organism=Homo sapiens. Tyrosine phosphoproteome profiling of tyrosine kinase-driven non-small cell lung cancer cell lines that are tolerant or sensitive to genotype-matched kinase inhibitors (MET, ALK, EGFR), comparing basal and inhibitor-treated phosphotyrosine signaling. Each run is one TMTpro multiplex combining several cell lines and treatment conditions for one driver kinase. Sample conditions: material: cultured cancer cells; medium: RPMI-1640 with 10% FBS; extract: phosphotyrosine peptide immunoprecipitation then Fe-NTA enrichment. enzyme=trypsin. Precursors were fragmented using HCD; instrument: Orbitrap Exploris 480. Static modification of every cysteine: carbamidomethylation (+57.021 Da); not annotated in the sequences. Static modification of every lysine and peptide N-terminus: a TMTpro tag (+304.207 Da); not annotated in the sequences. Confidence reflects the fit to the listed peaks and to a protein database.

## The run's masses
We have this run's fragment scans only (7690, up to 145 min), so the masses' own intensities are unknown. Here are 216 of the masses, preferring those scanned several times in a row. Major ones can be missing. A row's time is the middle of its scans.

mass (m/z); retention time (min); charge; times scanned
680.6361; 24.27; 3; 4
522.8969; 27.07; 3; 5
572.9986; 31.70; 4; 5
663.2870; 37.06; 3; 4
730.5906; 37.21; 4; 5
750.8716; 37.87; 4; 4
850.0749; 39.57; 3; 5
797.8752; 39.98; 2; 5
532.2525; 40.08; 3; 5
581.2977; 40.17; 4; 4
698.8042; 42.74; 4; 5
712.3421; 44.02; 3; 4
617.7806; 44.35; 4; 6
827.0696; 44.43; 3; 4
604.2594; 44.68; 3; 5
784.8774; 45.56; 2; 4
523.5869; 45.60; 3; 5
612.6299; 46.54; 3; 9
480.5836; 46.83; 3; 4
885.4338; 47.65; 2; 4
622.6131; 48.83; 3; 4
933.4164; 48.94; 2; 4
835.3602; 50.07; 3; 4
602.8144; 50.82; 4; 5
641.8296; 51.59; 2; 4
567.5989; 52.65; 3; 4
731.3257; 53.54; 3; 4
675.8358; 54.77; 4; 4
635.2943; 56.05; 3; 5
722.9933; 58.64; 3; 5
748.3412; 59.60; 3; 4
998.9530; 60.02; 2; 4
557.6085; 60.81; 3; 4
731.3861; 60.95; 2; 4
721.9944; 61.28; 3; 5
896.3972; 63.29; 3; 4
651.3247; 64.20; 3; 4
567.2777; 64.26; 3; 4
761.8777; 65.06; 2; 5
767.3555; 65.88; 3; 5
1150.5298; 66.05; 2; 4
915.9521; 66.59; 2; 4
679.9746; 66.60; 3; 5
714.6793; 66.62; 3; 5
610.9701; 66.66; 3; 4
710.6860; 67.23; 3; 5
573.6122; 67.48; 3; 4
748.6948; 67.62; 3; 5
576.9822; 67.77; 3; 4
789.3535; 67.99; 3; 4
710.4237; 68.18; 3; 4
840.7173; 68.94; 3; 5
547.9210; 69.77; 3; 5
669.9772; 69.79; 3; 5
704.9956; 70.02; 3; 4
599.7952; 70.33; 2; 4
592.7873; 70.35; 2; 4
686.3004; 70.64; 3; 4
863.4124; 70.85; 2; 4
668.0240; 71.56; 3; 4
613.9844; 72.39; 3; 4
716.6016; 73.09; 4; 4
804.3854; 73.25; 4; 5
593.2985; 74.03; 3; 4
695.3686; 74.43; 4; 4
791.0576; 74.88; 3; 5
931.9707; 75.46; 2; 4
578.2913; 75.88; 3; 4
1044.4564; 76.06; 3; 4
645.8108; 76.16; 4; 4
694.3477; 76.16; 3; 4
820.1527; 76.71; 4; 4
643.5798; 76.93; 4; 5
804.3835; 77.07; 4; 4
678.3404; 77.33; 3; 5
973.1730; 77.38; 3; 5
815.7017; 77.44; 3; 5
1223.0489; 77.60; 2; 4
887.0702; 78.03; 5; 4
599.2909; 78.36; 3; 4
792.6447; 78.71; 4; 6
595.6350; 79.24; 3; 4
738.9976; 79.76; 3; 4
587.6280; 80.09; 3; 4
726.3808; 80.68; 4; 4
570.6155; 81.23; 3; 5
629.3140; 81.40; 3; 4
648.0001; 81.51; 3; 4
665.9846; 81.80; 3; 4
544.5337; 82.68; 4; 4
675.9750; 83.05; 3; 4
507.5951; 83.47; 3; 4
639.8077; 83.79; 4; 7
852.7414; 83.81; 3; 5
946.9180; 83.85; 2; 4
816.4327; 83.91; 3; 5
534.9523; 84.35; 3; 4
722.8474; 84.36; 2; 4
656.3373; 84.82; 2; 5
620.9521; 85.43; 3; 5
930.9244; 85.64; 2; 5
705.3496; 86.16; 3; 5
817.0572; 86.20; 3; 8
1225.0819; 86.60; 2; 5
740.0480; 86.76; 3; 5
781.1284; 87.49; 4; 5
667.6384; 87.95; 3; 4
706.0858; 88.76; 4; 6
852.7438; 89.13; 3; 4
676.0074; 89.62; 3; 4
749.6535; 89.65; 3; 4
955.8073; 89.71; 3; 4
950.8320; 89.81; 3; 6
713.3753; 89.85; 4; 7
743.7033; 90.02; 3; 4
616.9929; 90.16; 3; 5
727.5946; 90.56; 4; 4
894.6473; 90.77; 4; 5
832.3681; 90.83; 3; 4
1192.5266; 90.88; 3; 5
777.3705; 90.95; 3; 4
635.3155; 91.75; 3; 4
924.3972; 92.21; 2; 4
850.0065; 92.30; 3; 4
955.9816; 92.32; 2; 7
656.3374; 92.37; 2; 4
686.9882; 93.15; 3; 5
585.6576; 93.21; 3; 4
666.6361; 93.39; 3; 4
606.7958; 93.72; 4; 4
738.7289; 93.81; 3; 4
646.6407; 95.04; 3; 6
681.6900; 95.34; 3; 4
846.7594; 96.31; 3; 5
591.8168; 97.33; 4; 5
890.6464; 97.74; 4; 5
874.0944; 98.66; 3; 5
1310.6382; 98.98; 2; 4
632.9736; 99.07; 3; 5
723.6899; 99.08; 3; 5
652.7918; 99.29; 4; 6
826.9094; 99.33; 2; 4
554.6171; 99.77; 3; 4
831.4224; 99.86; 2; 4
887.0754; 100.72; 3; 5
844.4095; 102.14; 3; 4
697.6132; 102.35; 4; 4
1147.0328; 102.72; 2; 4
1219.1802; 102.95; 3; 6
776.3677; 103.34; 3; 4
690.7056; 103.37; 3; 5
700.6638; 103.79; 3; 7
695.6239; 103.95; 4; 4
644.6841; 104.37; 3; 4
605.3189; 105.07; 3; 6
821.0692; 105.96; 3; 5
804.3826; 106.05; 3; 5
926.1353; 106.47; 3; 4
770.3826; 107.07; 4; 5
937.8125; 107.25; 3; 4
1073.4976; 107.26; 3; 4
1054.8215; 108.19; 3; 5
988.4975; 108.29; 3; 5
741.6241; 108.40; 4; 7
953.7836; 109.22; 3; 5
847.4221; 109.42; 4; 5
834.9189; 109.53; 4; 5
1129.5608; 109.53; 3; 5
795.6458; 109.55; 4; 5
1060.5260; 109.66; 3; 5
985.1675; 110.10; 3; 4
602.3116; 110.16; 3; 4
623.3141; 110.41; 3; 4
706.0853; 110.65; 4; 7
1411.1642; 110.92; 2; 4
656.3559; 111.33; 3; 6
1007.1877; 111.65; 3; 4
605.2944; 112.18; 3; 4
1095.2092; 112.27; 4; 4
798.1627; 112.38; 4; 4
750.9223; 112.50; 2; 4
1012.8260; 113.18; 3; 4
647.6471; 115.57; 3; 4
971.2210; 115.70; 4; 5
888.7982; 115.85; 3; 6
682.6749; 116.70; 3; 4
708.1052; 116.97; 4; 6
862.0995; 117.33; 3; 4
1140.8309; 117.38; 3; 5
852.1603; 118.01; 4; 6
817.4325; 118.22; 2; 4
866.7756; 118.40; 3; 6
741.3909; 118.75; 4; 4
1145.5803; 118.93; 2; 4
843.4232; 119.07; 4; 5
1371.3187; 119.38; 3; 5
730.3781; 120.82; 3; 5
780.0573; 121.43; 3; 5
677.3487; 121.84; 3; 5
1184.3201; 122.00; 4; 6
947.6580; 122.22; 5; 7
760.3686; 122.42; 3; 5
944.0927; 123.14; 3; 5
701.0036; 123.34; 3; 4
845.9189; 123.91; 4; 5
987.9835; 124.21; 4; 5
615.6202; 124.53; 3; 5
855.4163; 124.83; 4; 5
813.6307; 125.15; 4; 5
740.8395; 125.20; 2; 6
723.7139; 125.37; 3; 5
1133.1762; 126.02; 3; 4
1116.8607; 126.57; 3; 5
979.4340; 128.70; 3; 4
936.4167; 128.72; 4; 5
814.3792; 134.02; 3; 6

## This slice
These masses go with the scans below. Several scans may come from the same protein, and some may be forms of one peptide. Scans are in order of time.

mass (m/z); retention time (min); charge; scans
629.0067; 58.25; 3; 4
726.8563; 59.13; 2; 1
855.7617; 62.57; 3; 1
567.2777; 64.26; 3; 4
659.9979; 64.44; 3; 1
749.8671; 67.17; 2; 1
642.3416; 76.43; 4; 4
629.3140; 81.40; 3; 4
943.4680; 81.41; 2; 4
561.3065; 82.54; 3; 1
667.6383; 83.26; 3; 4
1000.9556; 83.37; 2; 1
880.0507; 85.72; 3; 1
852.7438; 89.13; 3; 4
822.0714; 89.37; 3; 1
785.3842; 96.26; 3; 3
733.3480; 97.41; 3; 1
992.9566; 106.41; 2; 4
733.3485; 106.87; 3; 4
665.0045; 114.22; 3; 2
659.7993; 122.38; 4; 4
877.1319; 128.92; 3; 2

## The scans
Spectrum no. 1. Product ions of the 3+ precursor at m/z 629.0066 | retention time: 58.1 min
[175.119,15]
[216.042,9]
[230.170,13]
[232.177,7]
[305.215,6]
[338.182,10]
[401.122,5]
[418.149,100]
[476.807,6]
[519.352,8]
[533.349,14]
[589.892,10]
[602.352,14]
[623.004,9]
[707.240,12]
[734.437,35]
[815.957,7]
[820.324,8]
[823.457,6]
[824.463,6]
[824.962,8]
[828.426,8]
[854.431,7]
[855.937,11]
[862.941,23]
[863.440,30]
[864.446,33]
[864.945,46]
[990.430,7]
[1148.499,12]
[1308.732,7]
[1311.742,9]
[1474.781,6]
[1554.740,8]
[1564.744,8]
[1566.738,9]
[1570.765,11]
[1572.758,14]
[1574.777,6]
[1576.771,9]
Peak identities: y1 = 175.119; y2 = 418.149; y5 = 707.240; y6 = 820.324; y8 = 990.430; y10 = 1148.499; b4(2+) = 476.807; b5(2+) = 533.349; b6(2+) = 589.892; b9(2+) = 734.437; y2-NH3 = 401.122; parent-H2O(3+) = 623.004; imm. Y(ph) = 216.042; intact tag = 305.215
Call: KGTGLLSSDY[Phospho]R 99%
Source protein: Zinc finger CCCH-type antiviral protein 1 (ZC3HAV1, Q7Z2W4)

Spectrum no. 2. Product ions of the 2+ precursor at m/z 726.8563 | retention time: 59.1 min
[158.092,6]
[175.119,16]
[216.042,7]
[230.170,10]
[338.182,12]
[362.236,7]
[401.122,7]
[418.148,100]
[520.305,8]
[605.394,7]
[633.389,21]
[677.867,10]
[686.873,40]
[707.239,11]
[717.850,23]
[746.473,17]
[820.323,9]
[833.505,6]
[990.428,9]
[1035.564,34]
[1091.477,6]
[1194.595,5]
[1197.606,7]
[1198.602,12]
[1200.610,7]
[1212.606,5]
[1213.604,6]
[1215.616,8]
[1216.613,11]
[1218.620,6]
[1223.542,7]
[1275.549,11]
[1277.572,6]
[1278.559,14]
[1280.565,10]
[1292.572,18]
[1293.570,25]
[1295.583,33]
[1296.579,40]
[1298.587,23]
Against scan 1, the neutral mass is about 432.30 Da lighter. The peaks in common include scan 1's y1, y2, y5, y6 and y8.
Peak identities: y1 = 175.119; y2 = 418.148; y5 = 707.239; y6 = 820.323; y8 = 990.428; y9 = 1091.477; b1 = 362.236; b3 = 520.305; b4 = 633.389; b5 = 746.473; b6 = 833.505; b8 = 1035.564; y1-NH3 = 158.092; y2-NH3 = 401.122; a4 = 605.394; parent-H3PO4(2+) = 677.867; parent-H2O(2+) = 717.850; imm. Y(ph) = 216.042
Call: GTGLLSSDY[Phospho]R 99%
Source protein: Zinc finger CCCH-type antiviral protein 1 (ZC3HAV1, Q7Z2W4)

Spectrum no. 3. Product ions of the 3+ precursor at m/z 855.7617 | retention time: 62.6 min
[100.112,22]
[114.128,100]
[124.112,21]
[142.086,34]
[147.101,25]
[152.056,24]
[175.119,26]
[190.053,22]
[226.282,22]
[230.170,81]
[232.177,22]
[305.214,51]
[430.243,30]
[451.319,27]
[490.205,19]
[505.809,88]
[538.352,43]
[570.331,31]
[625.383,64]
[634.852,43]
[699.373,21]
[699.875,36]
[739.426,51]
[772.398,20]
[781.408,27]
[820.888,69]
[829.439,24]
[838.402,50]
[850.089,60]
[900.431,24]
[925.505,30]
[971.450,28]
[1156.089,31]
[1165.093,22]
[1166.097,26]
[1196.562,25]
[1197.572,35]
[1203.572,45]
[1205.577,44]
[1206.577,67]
Peak identities: y1 = 451.319; y2 = 538.352; y3 = 625.383; y4 = 739.426; y5 = 925.505; b4(2+) = 505.809; b5(2+) = 570.331; b6(2+) = 634.852; b7(2+) = 699.373; b8(2+) = 820.888; parent-NH3(3+) = 850.089; intact tag = 305.214; b7(2+) M+1 = 699.875
Call: TKGDEEEY[Phospho]WNSSK 99%
Source protein: Spermatogenesis-defective protein 39 homolog (VIPAS39, Q9H9C1)

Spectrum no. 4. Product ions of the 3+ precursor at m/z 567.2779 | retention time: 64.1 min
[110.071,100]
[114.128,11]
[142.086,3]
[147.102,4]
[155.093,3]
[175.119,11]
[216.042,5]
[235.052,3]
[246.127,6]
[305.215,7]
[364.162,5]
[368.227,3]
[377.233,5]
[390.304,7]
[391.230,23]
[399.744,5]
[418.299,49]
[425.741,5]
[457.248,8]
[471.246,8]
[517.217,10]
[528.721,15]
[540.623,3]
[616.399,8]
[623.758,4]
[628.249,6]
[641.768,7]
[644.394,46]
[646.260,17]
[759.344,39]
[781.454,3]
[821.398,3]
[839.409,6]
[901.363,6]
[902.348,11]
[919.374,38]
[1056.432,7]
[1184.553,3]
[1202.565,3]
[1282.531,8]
Peak identities: y1 = 175.119; y3 = 517.217; y4 = 646.260; y5 = 759.344; y6 = 919.374; y7 = 1056.432; y7(2+) = 528.721; y9 = 1282.531; y9(2+) = 641.768; b1 = 418.299; b3 = 644.394; b4 = 781.454; b4(2+) = 391.230; b5(2+) = 471.246; y4-H2O = 628.249; y6-H2O = 901.363; y6-NH3 = 902.348; a1 = 390.304; a3 = 616.399; int PEH = 364.162; imm. H = 110.071; imm. Y(ph) = 216.042; intact tag = 305.215
Call: LPEHCIEY[Phospho]VR 99%
Source protein: NEDD8-activating enzyme E1 catalytic subunit (UBA3, Q8TBC4)

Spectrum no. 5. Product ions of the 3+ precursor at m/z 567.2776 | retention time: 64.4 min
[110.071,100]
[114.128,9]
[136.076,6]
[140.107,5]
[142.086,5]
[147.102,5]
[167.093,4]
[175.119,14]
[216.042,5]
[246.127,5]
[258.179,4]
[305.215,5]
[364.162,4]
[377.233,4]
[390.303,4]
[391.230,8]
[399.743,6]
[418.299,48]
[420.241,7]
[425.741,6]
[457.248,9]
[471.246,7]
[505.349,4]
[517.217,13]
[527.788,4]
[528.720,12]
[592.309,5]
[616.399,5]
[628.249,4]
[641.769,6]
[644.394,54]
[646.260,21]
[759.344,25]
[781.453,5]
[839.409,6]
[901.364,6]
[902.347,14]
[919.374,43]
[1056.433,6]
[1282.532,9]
The same precursor as scan 4 and at about the same time. Shared peaks include that scan's y3, y4, y5, y6, y7, y7(2+), y9 and y9(2+).
Peak identities: y1 = 175.119; y3 = 517.217; y4 = 646.260; y5 = 759.344; y6 = 919.374; y7 = 1056.433; y7(2+) = 528.720; y9 = 1282.532; y9(2+) = 641.769; b1 = 418.299; b3 = 644.394; b4 = 781.453; b4(2+) = 391.230; b5(2+) = 471.246; b6(2+) = 527.788; b7(2+) = 592.309; y4-H2O = 628.249; y6-H2O = 901.364; y6-NH3 = 902.347; a1 = 390.303; a3 = 616.399; int PEH = 364.162; imm. H = 110.071; imm. Y = 136.076; imm. Y(ph) = 216.042; intact tag = 305.215
Call: LPEHCIEY[Phospho]VR 99%
Source protein: NEDD8-activating enzyme E1 catalytic subunit (UBA3, Q8TBC4)

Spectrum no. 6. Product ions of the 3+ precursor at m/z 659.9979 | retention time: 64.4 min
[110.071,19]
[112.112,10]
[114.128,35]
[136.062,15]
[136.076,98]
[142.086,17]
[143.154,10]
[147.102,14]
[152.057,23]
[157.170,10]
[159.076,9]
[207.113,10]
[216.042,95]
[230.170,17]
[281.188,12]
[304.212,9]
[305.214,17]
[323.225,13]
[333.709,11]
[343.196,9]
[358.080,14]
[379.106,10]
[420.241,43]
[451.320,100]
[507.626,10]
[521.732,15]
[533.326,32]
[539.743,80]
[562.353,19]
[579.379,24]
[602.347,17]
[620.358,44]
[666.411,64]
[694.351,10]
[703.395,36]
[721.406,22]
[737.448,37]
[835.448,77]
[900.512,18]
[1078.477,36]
Peak identities: y1 = 451.320; y2 = 579.379; y3 = 666.411; y3(2+) = 333.709; y4 = 737.448; y5 = 900.512; b1 = 420.241; b2 = 533.326; b3 = 620.358; b4 = 721.406; b5 = 835.448; b6 = 1078.477; y2-NH3 = 562.353; b3-H2O = 602.347; b4-H2O = 703.395; int AS = 159.076; int NY[Phospho] = 358.080; imm. Y = 136.076; imm. Y(ph) = 216.042; intact tag = 305.214
Call: DISTNY[Phospho]YASQK 99%
Source protein: Endoplasmin (HSP90B1, P14625)

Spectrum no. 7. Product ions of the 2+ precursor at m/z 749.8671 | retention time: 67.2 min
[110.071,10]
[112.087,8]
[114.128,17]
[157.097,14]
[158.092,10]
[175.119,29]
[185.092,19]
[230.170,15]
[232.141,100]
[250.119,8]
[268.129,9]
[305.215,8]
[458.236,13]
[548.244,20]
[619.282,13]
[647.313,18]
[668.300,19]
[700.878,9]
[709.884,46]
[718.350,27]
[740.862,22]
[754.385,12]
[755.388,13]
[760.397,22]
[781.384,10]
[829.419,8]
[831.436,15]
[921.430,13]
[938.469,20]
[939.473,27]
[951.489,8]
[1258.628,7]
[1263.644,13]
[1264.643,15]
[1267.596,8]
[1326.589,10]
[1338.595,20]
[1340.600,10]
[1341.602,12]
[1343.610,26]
Peak identities: y1 = 175.119; y2 = 232.141; y6 = 668.300; y7 = 781.384; y9 = 951.489; b1 = 548.244; b2 = 619.282; b3 = 718.350; b4 = 831.436; b8 = 1267.596; y1-NH3 = 158.092; parent-H3PO4(2+) = 700.878; parent-H2O(2+) = 740.862; imm. R-NH3 = 112.087; intact tag = 305.215
Call: Y[Phospho]AVIGTYDGR 99%
Source protein: WD repeat-containing protein 44 (WDR44, Q5JSH3)

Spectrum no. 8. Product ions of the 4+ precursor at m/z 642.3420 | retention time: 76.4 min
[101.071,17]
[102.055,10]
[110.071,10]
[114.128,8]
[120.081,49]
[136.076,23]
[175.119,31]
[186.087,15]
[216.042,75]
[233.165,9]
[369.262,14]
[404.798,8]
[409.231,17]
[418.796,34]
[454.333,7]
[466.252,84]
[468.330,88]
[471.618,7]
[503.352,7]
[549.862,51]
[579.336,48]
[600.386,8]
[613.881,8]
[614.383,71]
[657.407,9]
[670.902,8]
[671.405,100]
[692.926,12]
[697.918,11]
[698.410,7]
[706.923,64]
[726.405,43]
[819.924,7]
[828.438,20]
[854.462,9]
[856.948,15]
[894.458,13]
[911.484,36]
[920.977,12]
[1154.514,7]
Peak identities: y1 = 175.119; y3 = 409.231; y4 = 466.252; y5 = 579.336; y6 = 726.405; y7 = 854.462; y8 = 911.484; y9 = 1154.514; b1(2+) = 369.262; b2(2+) = 418.796; b3(2+) = 468.330; b4(2+) = 549.862; b5(2+) = 614.383; b6(2+) = 671.405; b7(2+) = 706.923; b8(2+) = 828.438; b9(2+) = 856.948; b10(2+) = 920.977; y8-NH3 = 894.458; b7-H2O(2+) = 697.918; b7-NH3(2+) = 698.410; b8-NH3(2+) = 819.924; int NA = 186.087; imm. Q = 101.071; imm. E = 102.055; imm. H = 110.071; imm. F = 120.081; imm. Y = 136.076; imm. Y(ph) = 216.042
Call: KVVYENAY[Phospho]GQFIGPHR 99%
Source protein: Thioredoxin reductase 1, cytoplasmic (TXNRD1, Q16881)

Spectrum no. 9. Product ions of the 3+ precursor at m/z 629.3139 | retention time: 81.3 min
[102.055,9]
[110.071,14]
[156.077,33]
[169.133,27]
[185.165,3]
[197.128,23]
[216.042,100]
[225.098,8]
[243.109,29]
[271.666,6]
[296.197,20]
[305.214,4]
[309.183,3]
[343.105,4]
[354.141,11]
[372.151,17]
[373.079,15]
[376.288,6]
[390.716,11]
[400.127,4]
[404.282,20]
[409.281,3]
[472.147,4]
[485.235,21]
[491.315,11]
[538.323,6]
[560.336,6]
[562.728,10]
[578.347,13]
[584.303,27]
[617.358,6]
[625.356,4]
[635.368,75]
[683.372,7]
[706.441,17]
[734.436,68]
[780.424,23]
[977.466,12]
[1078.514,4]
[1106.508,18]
Peak identities: y1 = 156.077; y2 = 243.109; y3 = 372.151; y4 = 485.235; y5 = 584.303; y6 = 683.372; y7 = 780.424; y7(2+) = 390.716; b1 = 404.282; b2 = 491.315; b3 = 578.347; b4 = 635.368; b5 = 734.436; b6 = 977.466; b7 = 1106.508; y2-H2O = 225.098; y3-H2O = 354.141; b3-H2O = 560.336; b4-H2O = 617.358; a1 = 376.288; a5 = 706.441; a7 = 1078.514; int PV-CO = 169.133; int PV = 197.128; int PVV = 296.197; int VY[Phospho] = 343.105; int Y[Phospho]E = 373.079; int GVY[Phospho] = 400.127; int PVVI = 409.281; int VY[Phospho]E = 472.147; int PVVIE = 538.323; int PVVIES = 625.356; imm. E = 102.055; imm. H = 110.071; imm. Y(ph) = 216.042; intact tag = 305.214
Call: VSSGVY[Phospho]EPVVIESH 99%
Source protein: Early estrogen-induced gene 1 protein (EEIG1, Q5T9C2)

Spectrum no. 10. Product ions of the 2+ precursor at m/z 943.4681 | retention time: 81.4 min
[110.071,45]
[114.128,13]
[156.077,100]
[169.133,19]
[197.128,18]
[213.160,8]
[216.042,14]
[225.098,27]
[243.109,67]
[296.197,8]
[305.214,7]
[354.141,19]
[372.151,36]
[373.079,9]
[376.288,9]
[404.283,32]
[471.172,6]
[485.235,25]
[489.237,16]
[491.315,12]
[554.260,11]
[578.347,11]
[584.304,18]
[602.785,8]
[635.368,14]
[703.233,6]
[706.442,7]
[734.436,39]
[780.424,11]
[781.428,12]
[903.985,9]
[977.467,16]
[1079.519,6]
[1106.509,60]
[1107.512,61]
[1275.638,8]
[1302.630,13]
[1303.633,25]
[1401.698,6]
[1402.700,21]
The same neutral mass as scan 9, in a different charge state and at about the same time. The peaks in common include scan 9's b6, b7, y1, y2, y3, y4, y5 and y7.
Peak identities: y1 = 156.077; y2 = 243.109; y3 = 372.151; y4 = 485.235; y5 = 584.304; y7 = 780.424; b1 = 404.283; b2 = 491.315; b3 = 578.347; b4 = 635.368; b5 = 734.436; b6 = 977.467; b7 = 1106.509; b9 = 1302.630; b10 = 1401.698; y2-H2O = 225.098; y3-H2O = 354.141; a1 = 376.288; a5 = 706.442; int PV-CO = 169.133; int PV = 197.128; int VI = 213.160; int PVV = 296.197; int Y[Phospho]E = 373.079; imm. H = 110.071; imm. Y(ph) = 216.042; intact tag = 305.214; b7 M+1 = 1107.512
Call: VSSGVY[Phospho]EPVVIESH 99%
Source protein: Early estrogen-induced gene 1 protein (EEIG1, Q5T9C2)

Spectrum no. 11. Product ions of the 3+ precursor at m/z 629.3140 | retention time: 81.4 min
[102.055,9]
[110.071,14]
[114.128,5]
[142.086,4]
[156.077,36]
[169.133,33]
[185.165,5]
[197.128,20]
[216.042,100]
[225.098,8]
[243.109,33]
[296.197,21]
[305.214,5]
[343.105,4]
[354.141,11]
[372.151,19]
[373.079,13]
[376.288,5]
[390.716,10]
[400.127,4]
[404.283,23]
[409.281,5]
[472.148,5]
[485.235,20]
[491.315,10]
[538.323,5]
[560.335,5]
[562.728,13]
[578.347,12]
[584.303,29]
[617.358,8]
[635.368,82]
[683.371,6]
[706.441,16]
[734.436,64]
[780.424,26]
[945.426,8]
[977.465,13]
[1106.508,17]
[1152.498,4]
Same precursor as scan 9 and at about the same time. The peaks in common include that scan's y1, y2, y3, y4, y5, y6, y7 and y7(2+).
Peak identities: y1 = 156.077; y2 = 243.109; y3 = 372.151; y4 = 485.235; y5 = 584.303; y6 = 683.371; y7 = 780.424; y7(2+) = 390.716; y9 = 1152.498; b1 = 404.283; b2 = 491.315; b3 = 578.347; b4 = 635.368; b5 = 734.436; b6 = 977.465; b7 = 1106.508; y2-H2O = 225.098; y3-H2O = 354.141; b3-H2O = 560.335; b4-H2O = 617.358; a1 = 376.288; a5 = 706.441; int PV-CO = 169.133; int PV = 197.128; int PVV = 296.197; int VY[Phospho] = 343.105; int Y[Phospho]E = 373.079; int GVY[Phospho] = 400.127; int PVVI = 409.281; int VY[Phospho]E = 472.148; int PVVIE = 538.323; imm. E = 102.055; imm. H = 110.071; imm. Y(ph) = 216.042; intact tag = 305.214
Call: VSSGVY[Phospho]EPVVIESH 99%
Source protein: Early estrogen-induced gene 1 protein (EEIG1, Q5T9C2)

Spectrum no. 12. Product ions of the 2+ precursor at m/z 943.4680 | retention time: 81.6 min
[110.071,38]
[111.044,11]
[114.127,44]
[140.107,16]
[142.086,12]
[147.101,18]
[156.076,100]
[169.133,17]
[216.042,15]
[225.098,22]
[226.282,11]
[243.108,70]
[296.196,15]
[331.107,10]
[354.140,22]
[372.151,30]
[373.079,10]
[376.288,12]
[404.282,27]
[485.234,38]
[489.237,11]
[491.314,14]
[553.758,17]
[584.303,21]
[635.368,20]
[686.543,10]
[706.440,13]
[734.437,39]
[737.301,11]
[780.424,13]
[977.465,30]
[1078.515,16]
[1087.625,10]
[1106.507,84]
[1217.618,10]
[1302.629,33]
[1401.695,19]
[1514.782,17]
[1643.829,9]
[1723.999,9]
Same precursor as scan 10 and at about the same time. Recurring here: that scan's b9, b10, y1, y2, y3, y4, y5 and y7.
Peak identities: y1 = 156.076; y2 = 243.108; y3 = 372.151; y4 = 485.234; y5 = 584.303; y7 = 780.424; b1 = 404.282; b2 = 491.314; b4 = 635.368; b5 = 734.437; b6 = 977.465; b7 = 1106.507; b9 = 1302.629; b10 = 1401.695; b11 = 1514.782; b12 = 1643.829; y2-H2O = 225.098; y3-H2O = 354.140; a1 = 376.288; a5 = 706.440; a7 = 1078.515; int PVV = 296.196; int Y[Phospho]E = 373.079; imm. H = 110.071; imm. Y(ph) = 216.042
Call: VSSGVY[Phospho]EPVVIESH 99%
Source protein: Early estrogen-induced gene 1 protein (EEIG1, Q5T9C2)

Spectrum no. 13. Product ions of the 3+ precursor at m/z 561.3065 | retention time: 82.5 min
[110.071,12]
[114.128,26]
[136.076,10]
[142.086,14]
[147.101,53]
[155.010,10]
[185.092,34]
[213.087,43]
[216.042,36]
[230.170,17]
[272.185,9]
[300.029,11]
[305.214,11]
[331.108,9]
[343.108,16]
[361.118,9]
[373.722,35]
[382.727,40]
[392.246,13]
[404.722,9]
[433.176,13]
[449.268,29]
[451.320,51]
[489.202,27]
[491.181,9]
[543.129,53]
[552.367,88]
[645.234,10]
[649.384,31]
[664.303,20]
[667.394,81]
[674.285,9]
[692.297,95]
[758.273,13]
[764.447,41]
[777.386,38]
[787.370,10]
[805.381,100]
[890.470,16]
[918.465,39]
Peak identities: y1 = 451.320; y2 = 552.367; y3 = 667.394; y4 = 764.447; y4(2+) = 382.727; b1 = 392.246; b2 = 449.268; b3 = 692.297; b4 = 805.381; b5 = 918.465; y3-H2O = 649.384; y4-H2O(2+) = 373.722; b3-H2O = 674.285; b4-H2O = 787.370; a3 = 664.303; a4 = 777.386; a5 = 890.470; int PD-CO = 185.092; int PD = 213.087; imm. Y = 136.076; imm. Y(ph) = 216.042; intact tag = 305.214
Call: SGY[Phospho]LLPDTK 99%
Source protein: Endoplasmin (HSP90B1, P14625)

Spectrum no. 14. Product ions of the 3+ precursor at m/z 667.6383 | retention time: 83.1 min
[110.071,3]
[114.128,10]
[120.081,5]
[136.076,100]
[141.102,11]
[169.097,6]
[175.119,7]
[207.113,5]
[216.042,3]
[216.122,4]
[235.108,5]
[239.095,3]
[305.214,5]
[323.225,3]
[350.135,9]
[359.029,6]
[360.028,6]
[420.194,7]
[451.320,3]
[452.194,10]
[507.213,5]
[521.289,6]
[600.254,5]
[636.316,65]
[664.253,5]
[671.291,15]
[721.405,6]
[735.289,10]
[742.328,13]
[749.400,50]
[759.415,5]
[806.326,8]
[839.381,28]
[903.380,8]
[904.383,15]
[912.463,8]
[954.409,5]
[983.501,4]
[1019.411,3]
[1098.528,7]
Peak identities: y1 = 175.119; y4 = 664.253; y5 = 735.289; y6 = 806.326; y7 = 903.380; y7(2+) = 452.194; b2 = 521.289; b3 = 636.316; b4 = 749.400; b5 = 912.463; b6 = 983.501; b7 = 1098.528; y4-CH4SO = 600.254; y5-CH4SO = 671.291; y6-CH4SO = 742.328; y7-CH4SO = 839.381; y7-CH4SO(2+) = 420.194; y8-CH4SO = 954.409; a4 = 721.405; int PA-CO = 141.102; int PA = 169.097; int YA-CO = 207.113; int YA = 235.108; int YAD = 350.135; imm. Y = 136.076; imm. Y(ph) = 216.042; intact tag = 305.214
Call: SEDIYADPAAY[Phospho]VM[Oxidation]R 99%
Source protein: Pleckstrin homology domain-containing family A member 6 (PLEKHA6, Q9Y2H5)

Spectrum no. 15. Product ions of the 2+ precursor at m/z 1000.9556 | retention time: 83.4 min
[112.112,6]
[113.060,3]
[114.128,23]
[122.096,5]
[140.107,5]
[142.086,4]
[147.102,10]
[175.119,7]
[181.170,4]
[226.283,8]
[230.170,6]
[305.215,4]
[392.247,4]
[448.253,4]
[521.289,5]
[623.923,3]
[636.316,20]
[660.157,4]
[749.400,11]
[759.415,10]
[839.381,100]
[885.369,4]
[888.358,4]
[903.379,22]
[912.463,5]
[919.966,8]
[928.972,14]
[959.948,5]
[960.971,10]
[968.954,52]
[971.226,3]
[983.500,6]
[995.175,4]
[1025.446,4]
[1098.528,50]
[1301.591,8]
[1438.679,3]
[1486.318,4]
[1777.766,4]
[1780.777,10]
Same neutral mass as scan 14, in a different charge state and at about the same time. The peaks in common include that scan's b2, b3, b4, b5, b6, b7, y1 and y7.
Peak identities: y1 = 175.119; y7 = 903.379; b1 = 392.247; b2 = 521.289; b3 = 636.316; b4 = 749.400; b5 = 912.463; b6 = 983.500; b7 = 1098.528; y7-CH4SO = 839.381; y9-CH4SO = 1025.446; y11-CH4SO = 1301.591; parent-CH4SO(2+) = 968.954; intact tag = 305.215
Call: SEDIYADPAAY[Phospho]VM[Oxidation]R 99%
Source protein: Pleckstrin homology domain-containing family A member 6 (PLEKHA6, Q9Y2H5)

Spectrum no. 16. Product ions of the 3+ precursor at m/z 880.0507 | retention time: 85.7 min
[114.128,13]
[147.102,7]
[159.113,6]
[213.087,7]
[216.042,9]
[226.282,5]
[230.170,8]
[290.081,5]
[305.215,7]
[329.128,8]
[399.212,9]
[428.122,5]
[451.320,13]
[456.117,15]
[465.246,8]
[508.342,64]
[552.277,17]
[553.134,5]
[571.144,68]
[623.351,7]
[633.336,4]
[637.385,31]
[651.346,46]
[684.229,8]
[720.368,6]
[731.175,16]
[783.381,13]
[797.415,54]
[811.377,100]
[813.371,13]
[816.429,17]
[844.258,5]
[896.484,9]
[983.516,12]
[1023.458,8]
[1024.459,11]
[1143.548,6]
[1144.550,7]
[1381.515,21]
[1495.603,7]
Peak identities: y1 = 451.320; y2 = 508.342; y3 = 637.385; y4 = 797.415; y4(2+) = 399.212; y5 = 896.484; y6 = 983.516; y7 = 1143.548; b1 = 465.246; b2 = 552.277; b3 = 651.346; b4 = 811.377; b6 = 1023.458; b8 = 1381.515; b3-H2O = 633.336; a3 = 623.351; a4 = 783.381; int PD = 213.087; int CE = 290.081; int PDY[Phospho] = 456.117; int PDY[Phospho]D = 571.144; int PDY[Phospho]DL = 684.229; int PDY[Phospho]DLC = 844.258; imm. Y(ph) = 216.042; intact tag = 305.215; b6 M+1 = 1024.459; y7 M+1 = 1144.550
Call: CSVCPDY[Phospho]DLCSVCEGK isolated at M+1 90%
Source protein: Sequestosome-1 (SQSTM1, Q13501)

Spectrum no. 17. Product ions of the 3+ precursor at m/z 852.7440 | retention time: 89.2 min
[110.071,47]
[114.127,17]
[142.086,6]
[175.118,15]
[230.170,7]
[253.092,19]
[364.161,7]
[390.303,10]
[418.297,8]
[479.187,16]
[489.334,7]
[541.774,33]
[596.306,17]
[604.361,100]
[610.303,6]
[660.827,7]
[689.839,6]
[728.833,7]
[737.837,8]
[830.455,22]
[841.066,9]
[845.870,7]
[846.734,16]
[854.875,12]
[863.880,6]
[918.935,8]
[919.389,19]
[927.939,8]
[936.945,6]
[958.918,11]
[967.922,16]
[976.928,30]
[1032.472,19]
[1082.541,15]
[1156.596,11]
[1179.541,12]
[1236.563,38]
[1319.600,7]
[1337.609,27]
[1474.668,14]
Peak identities: y1 = 175.118; y7 = 919.389; y8 = 1032.472; y9 = 1179.541; y10 = 1236.563; y11 = 1337.609; y12 = 1474.668; y12(2+) = 737.837; y14(2+) = 863.880; y16(2+) = 976.928; b1 = 418.297; b2 = 489.334; b3 = 604.361; b5 = 830.455; b7 = 1082.541; b7(2+) = 541.774; b8(2+) = 610.303; b9(2+) = 660.827; y11-H2O = 1319.600; y12-H2O(2+) = 728.833; y14-H2O(2+) = 854.875; y16-H2O(2+) = 967.922; a1 = 390.303; parent-H2O(3+) = 846.734; int HD = 253.092; int PEH = 364.161; int DPEH = 479.187; imm. H = 110.071
Call: IADPEHDHTGFLTEY[Phospho]VATR 99%
Source protein: Mitogen-activated protein kinase 3 (MAPK3, P27361)

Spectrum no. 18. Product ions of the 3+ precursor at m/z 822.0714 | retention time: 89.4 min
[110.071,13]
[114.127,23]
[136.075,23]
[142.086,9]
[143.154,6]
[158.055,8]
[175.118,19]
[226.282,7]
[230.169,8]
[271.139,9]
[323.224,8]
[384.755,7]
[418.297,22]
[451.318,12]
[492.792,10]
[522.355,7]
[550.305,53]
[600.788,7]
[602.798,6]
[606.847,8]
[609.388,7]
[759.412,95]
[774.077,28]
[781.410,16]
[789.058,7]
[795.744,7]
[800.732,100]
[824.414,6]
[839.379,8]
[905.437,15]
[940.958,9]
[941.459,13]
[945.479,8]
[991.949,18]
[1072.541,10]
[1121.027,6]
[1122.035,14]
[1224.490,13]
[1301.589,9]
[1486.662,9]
Peak identities: y1 = 175.118; b1 = 418.297; b4(2+) = 384.755; b6(2+) = 492.792; b7(2+) = 550.305; b8(2+) = 606.847; b13(2+) = 905.437; b14(2+) = 940.958; y7-CH4SO = 759.412; y9-CH4SO = 945.479; y11-CH4SO = 1301.589; parent-CH4SO(3+) = 800.732; imm. Y = 136.075; b14(2+) M+1 = 941.459
Call: LPPRSEDIY[Phospho]ADPAAYVM[Oxidation]R 60%; LPPRSEDIYADPAAY[Phospho]VM[Oxidation]R 30%
The doubt is over which residue is modified.
Source protein: Pleckstrin homology domain-containing family A member 6 (PLEKHA6, Q9Y2H5)

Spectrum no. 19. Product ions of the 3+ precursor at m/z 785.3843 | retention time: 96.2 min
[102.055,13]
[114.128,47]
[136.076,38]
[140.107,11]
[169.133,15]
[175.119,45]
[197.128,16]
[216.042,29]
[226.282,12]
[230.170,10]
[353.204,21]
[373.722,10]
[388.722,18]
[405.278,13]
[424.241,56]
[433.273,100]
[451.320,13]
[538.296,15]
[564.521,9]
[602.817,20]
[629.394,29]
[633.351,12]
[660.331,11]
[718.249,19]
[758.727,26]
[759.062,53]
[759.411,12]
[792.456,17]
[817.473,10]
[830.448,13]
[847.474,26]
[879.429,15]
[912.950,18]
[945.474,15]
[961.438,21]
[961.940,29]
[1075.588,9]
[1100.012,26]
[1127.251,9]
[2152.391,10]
Peak identities: y1 = 175.119; y6(2+) = 353.204; y7(2+) = 388.722; y8 = 847.474; y8(2+) = 424.241; y10 = 1075.588; y10(2+) = 538.296; y11(2+) = 602.817; y12(2+) = 660.331; y16(2+) = 961.438; b1 = 433.273; b3 = 629.394; b4 = 792.456; y7-NH3 = 759.411; y8-NH3 = 830.448; y9-NH3 = 945.474; a1 = 405.278; int PV-CO = 169.133; int PV = 197.128; int PVYY[Phospho]D = 718.249; imm. E = 102.055; imm. Y = 136.076; imm. Y(ph) = 216.042; y16(2+) M+1 = 961.940
Call: QPVYY[Phospho]DELDAASSSLRR 98%
Source protein: Pleckstrin homology domain-containing family A member 6 (PLEKHA6, Q9Y2H5)

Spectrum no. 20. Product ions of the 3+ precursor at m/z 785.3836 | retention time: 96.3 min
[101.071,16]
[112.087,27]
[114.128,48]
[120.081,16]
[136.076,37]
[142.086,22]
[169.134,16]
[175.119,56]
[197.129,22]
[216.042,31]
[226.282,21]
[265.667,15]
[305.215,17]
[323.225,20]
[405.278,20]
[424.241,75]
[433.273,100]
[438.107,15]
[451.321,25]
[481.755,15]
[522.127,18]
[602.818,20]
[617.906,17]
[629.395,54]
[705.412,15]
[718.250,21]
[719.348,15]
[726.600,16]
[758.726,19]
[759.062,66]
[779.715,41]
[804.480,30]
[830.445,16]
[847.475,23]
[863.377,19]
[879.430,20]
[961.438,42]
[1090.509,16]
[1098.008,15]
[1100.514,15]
Same precursor as scan 19 and at about the same time. Recurring here: that scan's b1, b3, y1, y8, y8(2+), y11(2+) and y16(2+).
Peak identities: y1 = 175.119; y8 = 847.475; y8(2+) = 424.241; y9(2+) = 481.755; y11(2+) = 602.818; y14(2+) = 863.377; y16(2+) = 961.438; b1 = 433.273; b3 = 629.395; b16(2+) = 1090.509; y8-NH3 = 830.445; a1 = 405.278; parent-NH3(3+) = 779.715; int PV-CO = 169.134; int PV = 197.129; int YY[Phospho]D = 522.127; int PVYY[Phospho]D = 718.250; imm. Q = 101.071; imm. R-NH3 = 112.087; imm. Y = 136.076; imm. Y(ph) = 216.042; intact tag = 305.215
Call: QPVYY[Phospho]DELDAASSSLRR 60%; QPVY[Phospho]YDELDAASSSLRR 30%
The doubt is over which residue is modified.
Source protein: Pleckstrin homology domain-containing family A member 6 (PLEKHA6, Q9Y2H5)

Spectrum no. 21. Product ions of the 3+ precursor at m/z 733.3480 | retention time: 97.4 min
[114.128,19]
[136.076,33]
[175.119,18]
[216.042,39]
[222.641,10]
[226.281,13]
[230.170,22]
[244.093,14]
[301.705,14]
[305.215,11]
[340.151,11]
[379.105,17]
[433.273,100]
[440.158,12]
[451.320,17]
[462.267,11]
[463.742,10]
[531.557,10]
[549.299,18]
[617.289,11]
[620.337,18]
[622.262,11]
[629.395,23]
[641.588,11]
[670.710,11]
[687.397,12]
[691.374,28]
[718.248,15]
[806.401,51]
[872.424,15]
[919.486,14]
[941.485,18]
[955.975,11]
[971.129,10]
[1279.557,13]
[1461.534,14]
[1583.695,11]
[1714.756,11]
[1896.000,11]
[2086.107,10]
Relative to scan 19, the neutral mass is about 156.11 Da lighter. Shared peaks include scan 19's b1, b3 and y1. Moved by the same mass: scan 19's y8 to 691.374 (y7 here), y10 to 919.486 (y9 here).
Peak identities: y1 = 175.119; y4 = 462.267; y5 = 549.299; y6 = 620.337; y7 = 691.374; y8 = 806.401; y9 = 919.486; b1 = 433.273; b3 = 629.395; b4 = 872.424; b7 = 1279.557; int PVY[Phospho] = 440.158; int PVY[Phospho]YD = 718.248; imm. Y = 136.076; imm. Y(ph) = 216.042; intact tag = 305.215
Call: QPVY[Phospho]YDELDAASSSLR 95%
Source protein: Pleckstrin homology domain-containing family A member 6 (PLEKHA6, Q9Y2H5)

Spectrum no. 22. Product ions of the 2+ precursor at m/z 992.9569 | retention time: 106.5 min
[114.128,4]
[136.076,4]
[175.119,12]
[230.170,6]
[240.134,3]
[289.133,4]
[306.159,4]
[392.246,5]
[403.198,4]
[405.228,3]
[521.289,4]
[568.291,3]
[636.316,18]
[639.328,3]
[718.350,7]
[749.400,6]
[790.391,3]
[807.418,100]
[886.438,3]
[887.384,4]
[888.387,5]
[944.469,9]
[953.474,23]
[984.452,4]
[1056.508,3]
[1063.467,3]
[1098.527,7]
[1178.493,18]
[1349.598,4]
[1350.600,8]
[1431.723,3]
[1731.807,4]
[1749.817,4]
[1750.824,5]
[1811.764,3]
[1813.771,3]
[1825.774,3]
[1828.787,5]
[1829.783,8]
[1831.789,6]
Compared with scan 14, this peptide measures about 15.99 Da lighter. Shared peaks include that scan's b2, b3, b4 and y1.
Peak identities: y1 = 175.119; y2 = 306.159; y3 = 405.228; y4 = 568.291; y5 = 639.328; y7 = 807.418; y11 = 1349.598; b1 = 392.246; b2 = 521.289; b3 = 636.316; b4 = 749.400; b6 = 1063.467; b7 = 1178.493; y2-NH3 = 289.133; y7-NH3 = 790.391; int PAA = 240.134; int PAAY = 403.198; imm. Y = 136.076
Call: SEDIY[Phospho]ADPAAYVMR 99%
Source protein: Pleckstrin homology domain-containing family A member 6 (PLEKHA6, Q9Y2H5)

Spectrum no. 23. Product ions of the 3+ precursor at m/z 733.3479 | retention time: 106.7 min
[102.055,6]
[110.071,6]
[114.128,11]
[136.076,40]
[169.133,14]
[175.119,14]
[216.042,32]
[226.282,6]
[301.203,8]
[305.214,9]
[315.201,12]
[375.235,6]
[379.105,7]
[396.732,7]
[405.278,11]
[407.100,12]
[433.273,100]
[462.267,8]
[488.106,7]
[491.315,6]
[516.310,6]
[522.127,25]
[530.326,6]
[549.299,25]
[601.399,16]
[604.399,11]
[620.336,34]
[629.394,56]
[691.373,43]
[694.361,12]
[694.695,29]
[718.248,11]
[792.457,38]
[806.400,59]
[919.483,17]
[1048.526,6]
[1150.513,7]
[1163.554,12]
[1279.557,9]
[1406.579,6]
The same precursor as scan 21, but 9 min later. A modification may sit on another residue here, which would move the fragments between the two sites. Recurring here: that scan's b7, y1, y4, y5, y6, y7, y8 and y9.
Peak identities: y1 = 175.119; y3 = 375.235; y4 = 462.267; y5 = 549.299; y6 = 620.336; y7 = 691.373; y8 = 806.400; y9 = 919.483; y10 = 1048.526; y11 = 1163.554; y12 = 1406.579; b1 = 433.273; b2 = 530.326; b3 = 629.394; b4 = 792.457; b6 = 1150.513; b7 = 1279.557; a1 = 405.278; a3 = 601.399; int YY[Phospho]-CO = 379.105; int YY[Phospho] = 407.100; int Y[Phospho]DE = 488.106; int YY[Phospho]D = 522.127; int PVYY[Phospho]D = 718.248; imm. E = 102.055; imm. Y = 136.076; imm. Y(ph) = 216.042; intact tag = 305.214
Call: QPVYY[Phospho]DELDAASSSLR 99%
Source protein: Pleckstrin homology domain-containing family A member 6 (PLEKHA6, Q9Y2H5)

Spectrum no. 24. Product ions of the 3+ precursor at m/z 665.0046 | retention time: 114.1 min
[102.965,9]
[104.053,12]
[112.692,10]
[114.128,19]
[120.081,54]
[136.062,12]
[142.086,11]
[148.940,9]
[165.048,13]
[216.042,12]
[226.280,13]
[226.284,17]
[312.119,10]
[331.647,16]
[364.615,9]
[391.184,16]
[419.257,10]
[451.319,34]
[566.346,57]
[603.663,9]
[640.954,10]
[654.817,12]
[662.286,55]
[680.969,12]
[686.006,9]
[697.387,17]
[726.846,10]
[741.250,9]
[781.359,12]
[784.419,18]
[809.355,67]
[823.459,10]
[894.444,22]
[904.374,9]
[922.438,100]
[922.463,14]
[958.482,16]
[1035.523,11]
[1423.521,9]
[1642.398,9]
Peak identities: y1 = 451.319; y2 = 566.346; y3 = 697.387; y4 = 784.419; y6 = 958.482; b1 = 419.257; b2 = 662.286; b3 = 809.355; b4 = 922.438; b5 = 1035.523; a3 = 781.359; a4 = 894.444; imm. M = 104.053; imm. F = 120.081; imm. Y(ph) = 216.042
Call: NY[Phospho]FLLSSSMDK 99%
Source protein: WD repeat-containing protein 44 (WDR44, Q5JSH3)

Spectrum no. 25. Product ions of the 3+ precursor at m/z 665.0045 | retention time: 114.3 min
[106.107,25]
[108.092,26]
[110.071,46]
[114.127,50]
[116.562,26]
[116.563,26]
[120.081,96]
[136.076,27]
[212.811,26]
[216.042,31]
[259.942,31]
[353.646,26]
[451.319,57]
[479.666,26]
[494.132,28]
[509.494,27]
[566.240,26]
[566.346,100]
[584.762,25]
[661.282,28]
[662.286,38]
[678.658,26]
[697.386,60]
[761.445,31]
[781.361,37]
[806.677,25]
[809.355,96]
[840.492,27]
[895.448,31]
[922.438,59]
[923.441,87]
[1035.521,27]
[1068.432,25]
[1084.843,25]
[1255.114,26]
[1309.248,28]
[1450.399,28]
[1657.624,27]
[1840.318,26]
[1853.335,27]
The same precursor as scan 24 and at about the same time. Recurring here: that scan's b2, b3, b4, b5, y1, y2 and y3.
Peak identities: y1 = 451.319; y2 = 566.346; y3 = 697.386; b2 = 662.286; b3 = 809.355; b4 = 922.438; b5 = 1035.521; a3 = 781.361; imm. F = 120.081; imm. Y = 136.076; imm. Y(ph) = 216.042
Call: NY[Phospho]FLLSSSMDK 99%
Source protein: WD repeat-containing protein 44 (WDR44, Q5JSH3)

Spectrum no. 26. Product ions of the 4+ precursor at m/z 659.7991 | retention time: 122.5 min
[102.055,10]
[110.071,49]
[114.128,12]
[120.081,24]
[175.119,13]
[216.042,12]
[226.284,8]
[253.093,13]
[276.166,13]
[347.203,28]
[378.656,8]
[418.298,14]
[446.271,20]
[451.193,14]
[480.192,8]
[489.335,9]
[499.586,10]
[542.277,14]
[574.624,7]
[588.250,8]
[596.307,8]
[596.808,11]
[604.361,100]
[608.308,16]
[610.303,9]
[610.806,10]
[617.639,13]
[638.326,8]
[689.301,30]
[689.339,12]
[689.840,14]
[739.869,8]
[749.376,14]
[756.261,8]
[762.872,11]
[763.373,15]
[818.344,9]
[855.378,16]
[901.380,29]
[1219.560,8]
Compared with scan 17, the neutral mass is about 79.96 Da heavier. Shared peaks include that scan's b1, b2, b3, b8(2+) and y1.
Peak identities: y1 = 175.119; y2 = 276.166; y3 = 347.203; y4 = 446.271; y5 = 689.301; y6 = 818.344; b1 = 418.298; b2 = 489.335; b3 = 604.361; b8(2+) = 610.303; b10(2+) = 689.339; b11(2+) = 762.872; y7-H3PO4 = 901.380; y7-H3PO4(2+) = 451.193; int HD = 253.093; imm. E = 102.055; imm. H = 110.071; imm. F = 120.081; imm. Y(ph) = 216.042; b8(2+) M+1 = 610.806; b10(2+) M+1 = 689.840; b11(2+) M+1 = 763.373
Call: IADPEHDHTGFLT[Phospho]EY[Phospho]VATR 99%
Source protein: Mitogen-activated protein kinase 3 (MAPK3, P27361)

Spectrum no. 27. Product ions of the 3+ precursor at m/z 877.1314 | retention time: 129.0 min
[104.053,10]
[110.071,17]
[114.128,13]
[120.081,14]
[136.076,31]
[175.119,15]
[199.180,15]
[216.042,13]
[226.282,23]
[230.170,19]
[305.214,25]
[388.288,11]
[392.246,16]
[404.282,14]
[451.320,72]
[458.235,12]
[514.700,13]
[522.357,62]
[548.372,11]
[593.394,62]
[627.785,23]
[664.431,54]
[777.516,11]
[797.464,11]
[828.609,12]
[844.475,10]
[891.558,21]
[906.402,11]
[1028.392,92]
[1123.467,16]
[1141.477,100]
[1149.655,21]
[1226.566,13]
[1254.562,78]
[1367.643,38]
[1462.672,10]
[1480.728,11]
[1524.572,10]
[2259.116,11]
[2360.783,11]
Peak identities: y1 = 451.320; y2 = 522.357; y3 = 593.394; y4 = 664.431; y5 = 777.516; y7 = 891.558; y11 = 1149.655; b1 = 392.246; b5 = 1028.392; b6 = 1141.477; b7 = 1254.562; b8 = 1367.643; b9 = 1480.728; b6-H2O = 1123.467; a7 = 1226.566; parent-H3PO4(3+) = 844.475; imm. Y = 136.076; imm. Y(ph) = 216.042; intact tag = 305.214
Call: SY[Phospho]DYDLIIIGGGSGGLAAAK 60%; SYDY[Phospho]DLIIIGGGSGGLAAAK 40%
The doubt is over which residue is modified.
Source protein: Thioredoxin reductase 1, cytoplasmic (TXNRD1, Q16881)

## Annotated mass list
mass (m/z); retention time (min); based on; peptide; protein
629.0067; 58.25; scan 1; KGTGLLSSDY[Phospho]R; ZC3HAV1
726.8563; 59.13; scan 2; GTGLLSSDY[Phospho]R; ZC3HAV1
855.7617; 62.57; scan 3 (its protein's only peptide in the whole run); TKGDEEEY[Phospho]WNSSK; VIPAS39 (rests on one peptide)
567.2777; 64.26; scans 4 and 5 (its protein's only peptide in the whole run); LPEHCIEY[Phospho]VR; UBA3 (rests on one peptide)
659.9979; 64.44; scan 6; DISTNY[Phospho]YASQK; HSP90B1
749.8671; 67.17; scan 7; Y[Phospho]AVIGTYDGR; WDR44
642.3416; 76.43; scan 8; KVVYENAY[Phospho]GQFIGPHR; TXNRD1
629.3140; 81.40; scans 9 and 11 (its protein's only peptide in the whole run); VSSGVY[Phospho]EPVVIESH; EEIG1 (rests on one peptide)
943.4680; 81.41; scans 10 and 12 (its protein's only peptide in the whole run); VSSGVY[Phospho]EPVVIESH; EEIG1 (rests on one peptide)
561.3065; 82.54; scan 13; SGY[Phospho]LLPDTK; HSP90B1
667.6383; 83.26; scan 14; SEDIYADPAAY[Phospho]VM[Oxidation]R; PLEKHA6
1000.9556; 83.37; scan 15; SEDIYADPAAY[Phospho]VM[Oxidation]R; PLEKHA6
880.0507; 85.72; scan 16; CSVCPDY[Phospho]DLCSVCEGK isolated at M+1; SQSTM1
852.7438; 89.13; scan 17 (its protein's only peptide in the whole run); IADPEHDHTGFLTEY[Phospho]VATR; MAPK3 (rests on one peptide)
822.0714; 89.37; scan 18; LPPRSEDIY[Phospho]ADPAAYVM[Oxidation]R (site uncertain); PLEKHA6
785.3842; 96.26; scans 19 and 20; QPVYY[Phospho]DELDAASSSLRR; PLEKHA6
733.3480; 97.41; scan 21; QPVY[Phospho]YDELDAASSSLR; PLEKHA6
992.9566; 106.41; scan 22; SEDIY[Phospho]ADPAAYVMR; PLEKHA6
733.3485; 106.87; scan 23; QPVYY[Phospho]DELDAASSSLR; PLEKHA6
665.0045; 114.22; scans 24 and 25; NY[Phospho]FLLSSSMDK; WDR44
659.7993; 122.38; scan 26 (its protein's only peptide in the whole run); IADPEHDHTGFLT[Phospho]EY[Phospho]VATR; MAPK3 (rests on one peptide)
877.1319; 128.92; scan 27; SY[Phospho]DYDLIIIGGGSGGLAAAK (site uncertain); TXNRD1

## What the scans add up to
- Scans 1 and 2: 2 peptides of Zinc finger CCCH-type antiviral protein 1 (ZC3HAV1, Q7Z2W4). These scans cover residues 401-411 of its 902 residues.
- Scans 6 and 13: 2 peptides of Endoplasmin (HSP90B1, P14625). These scans cover residues 672-682 and 725-733 of its 803 residues.
- Scans 7, 24 and 25: 2 peptides of WD repeat-containing protein 44 (WDR44, Q5JSH3). These scans cover residues 618-628 and 706-715 of its 913 residues.
- Scans 8 and 27: 2 peptides of Thioredoxin reductase 1, cytoplasmic (TXNRD1, Q16881). These scans cover residues 160-179 and 274-289 of its 649 residues.
- Scans 14, 15, 18, 19, 20, 21, 22 and 23: 4 peptides of Pleckstrin homology domain-containing family A member 6 (PLEKHA6, Q9Y2H5). These scans cover residues 430-446 and 484-501 of its 1048 residues.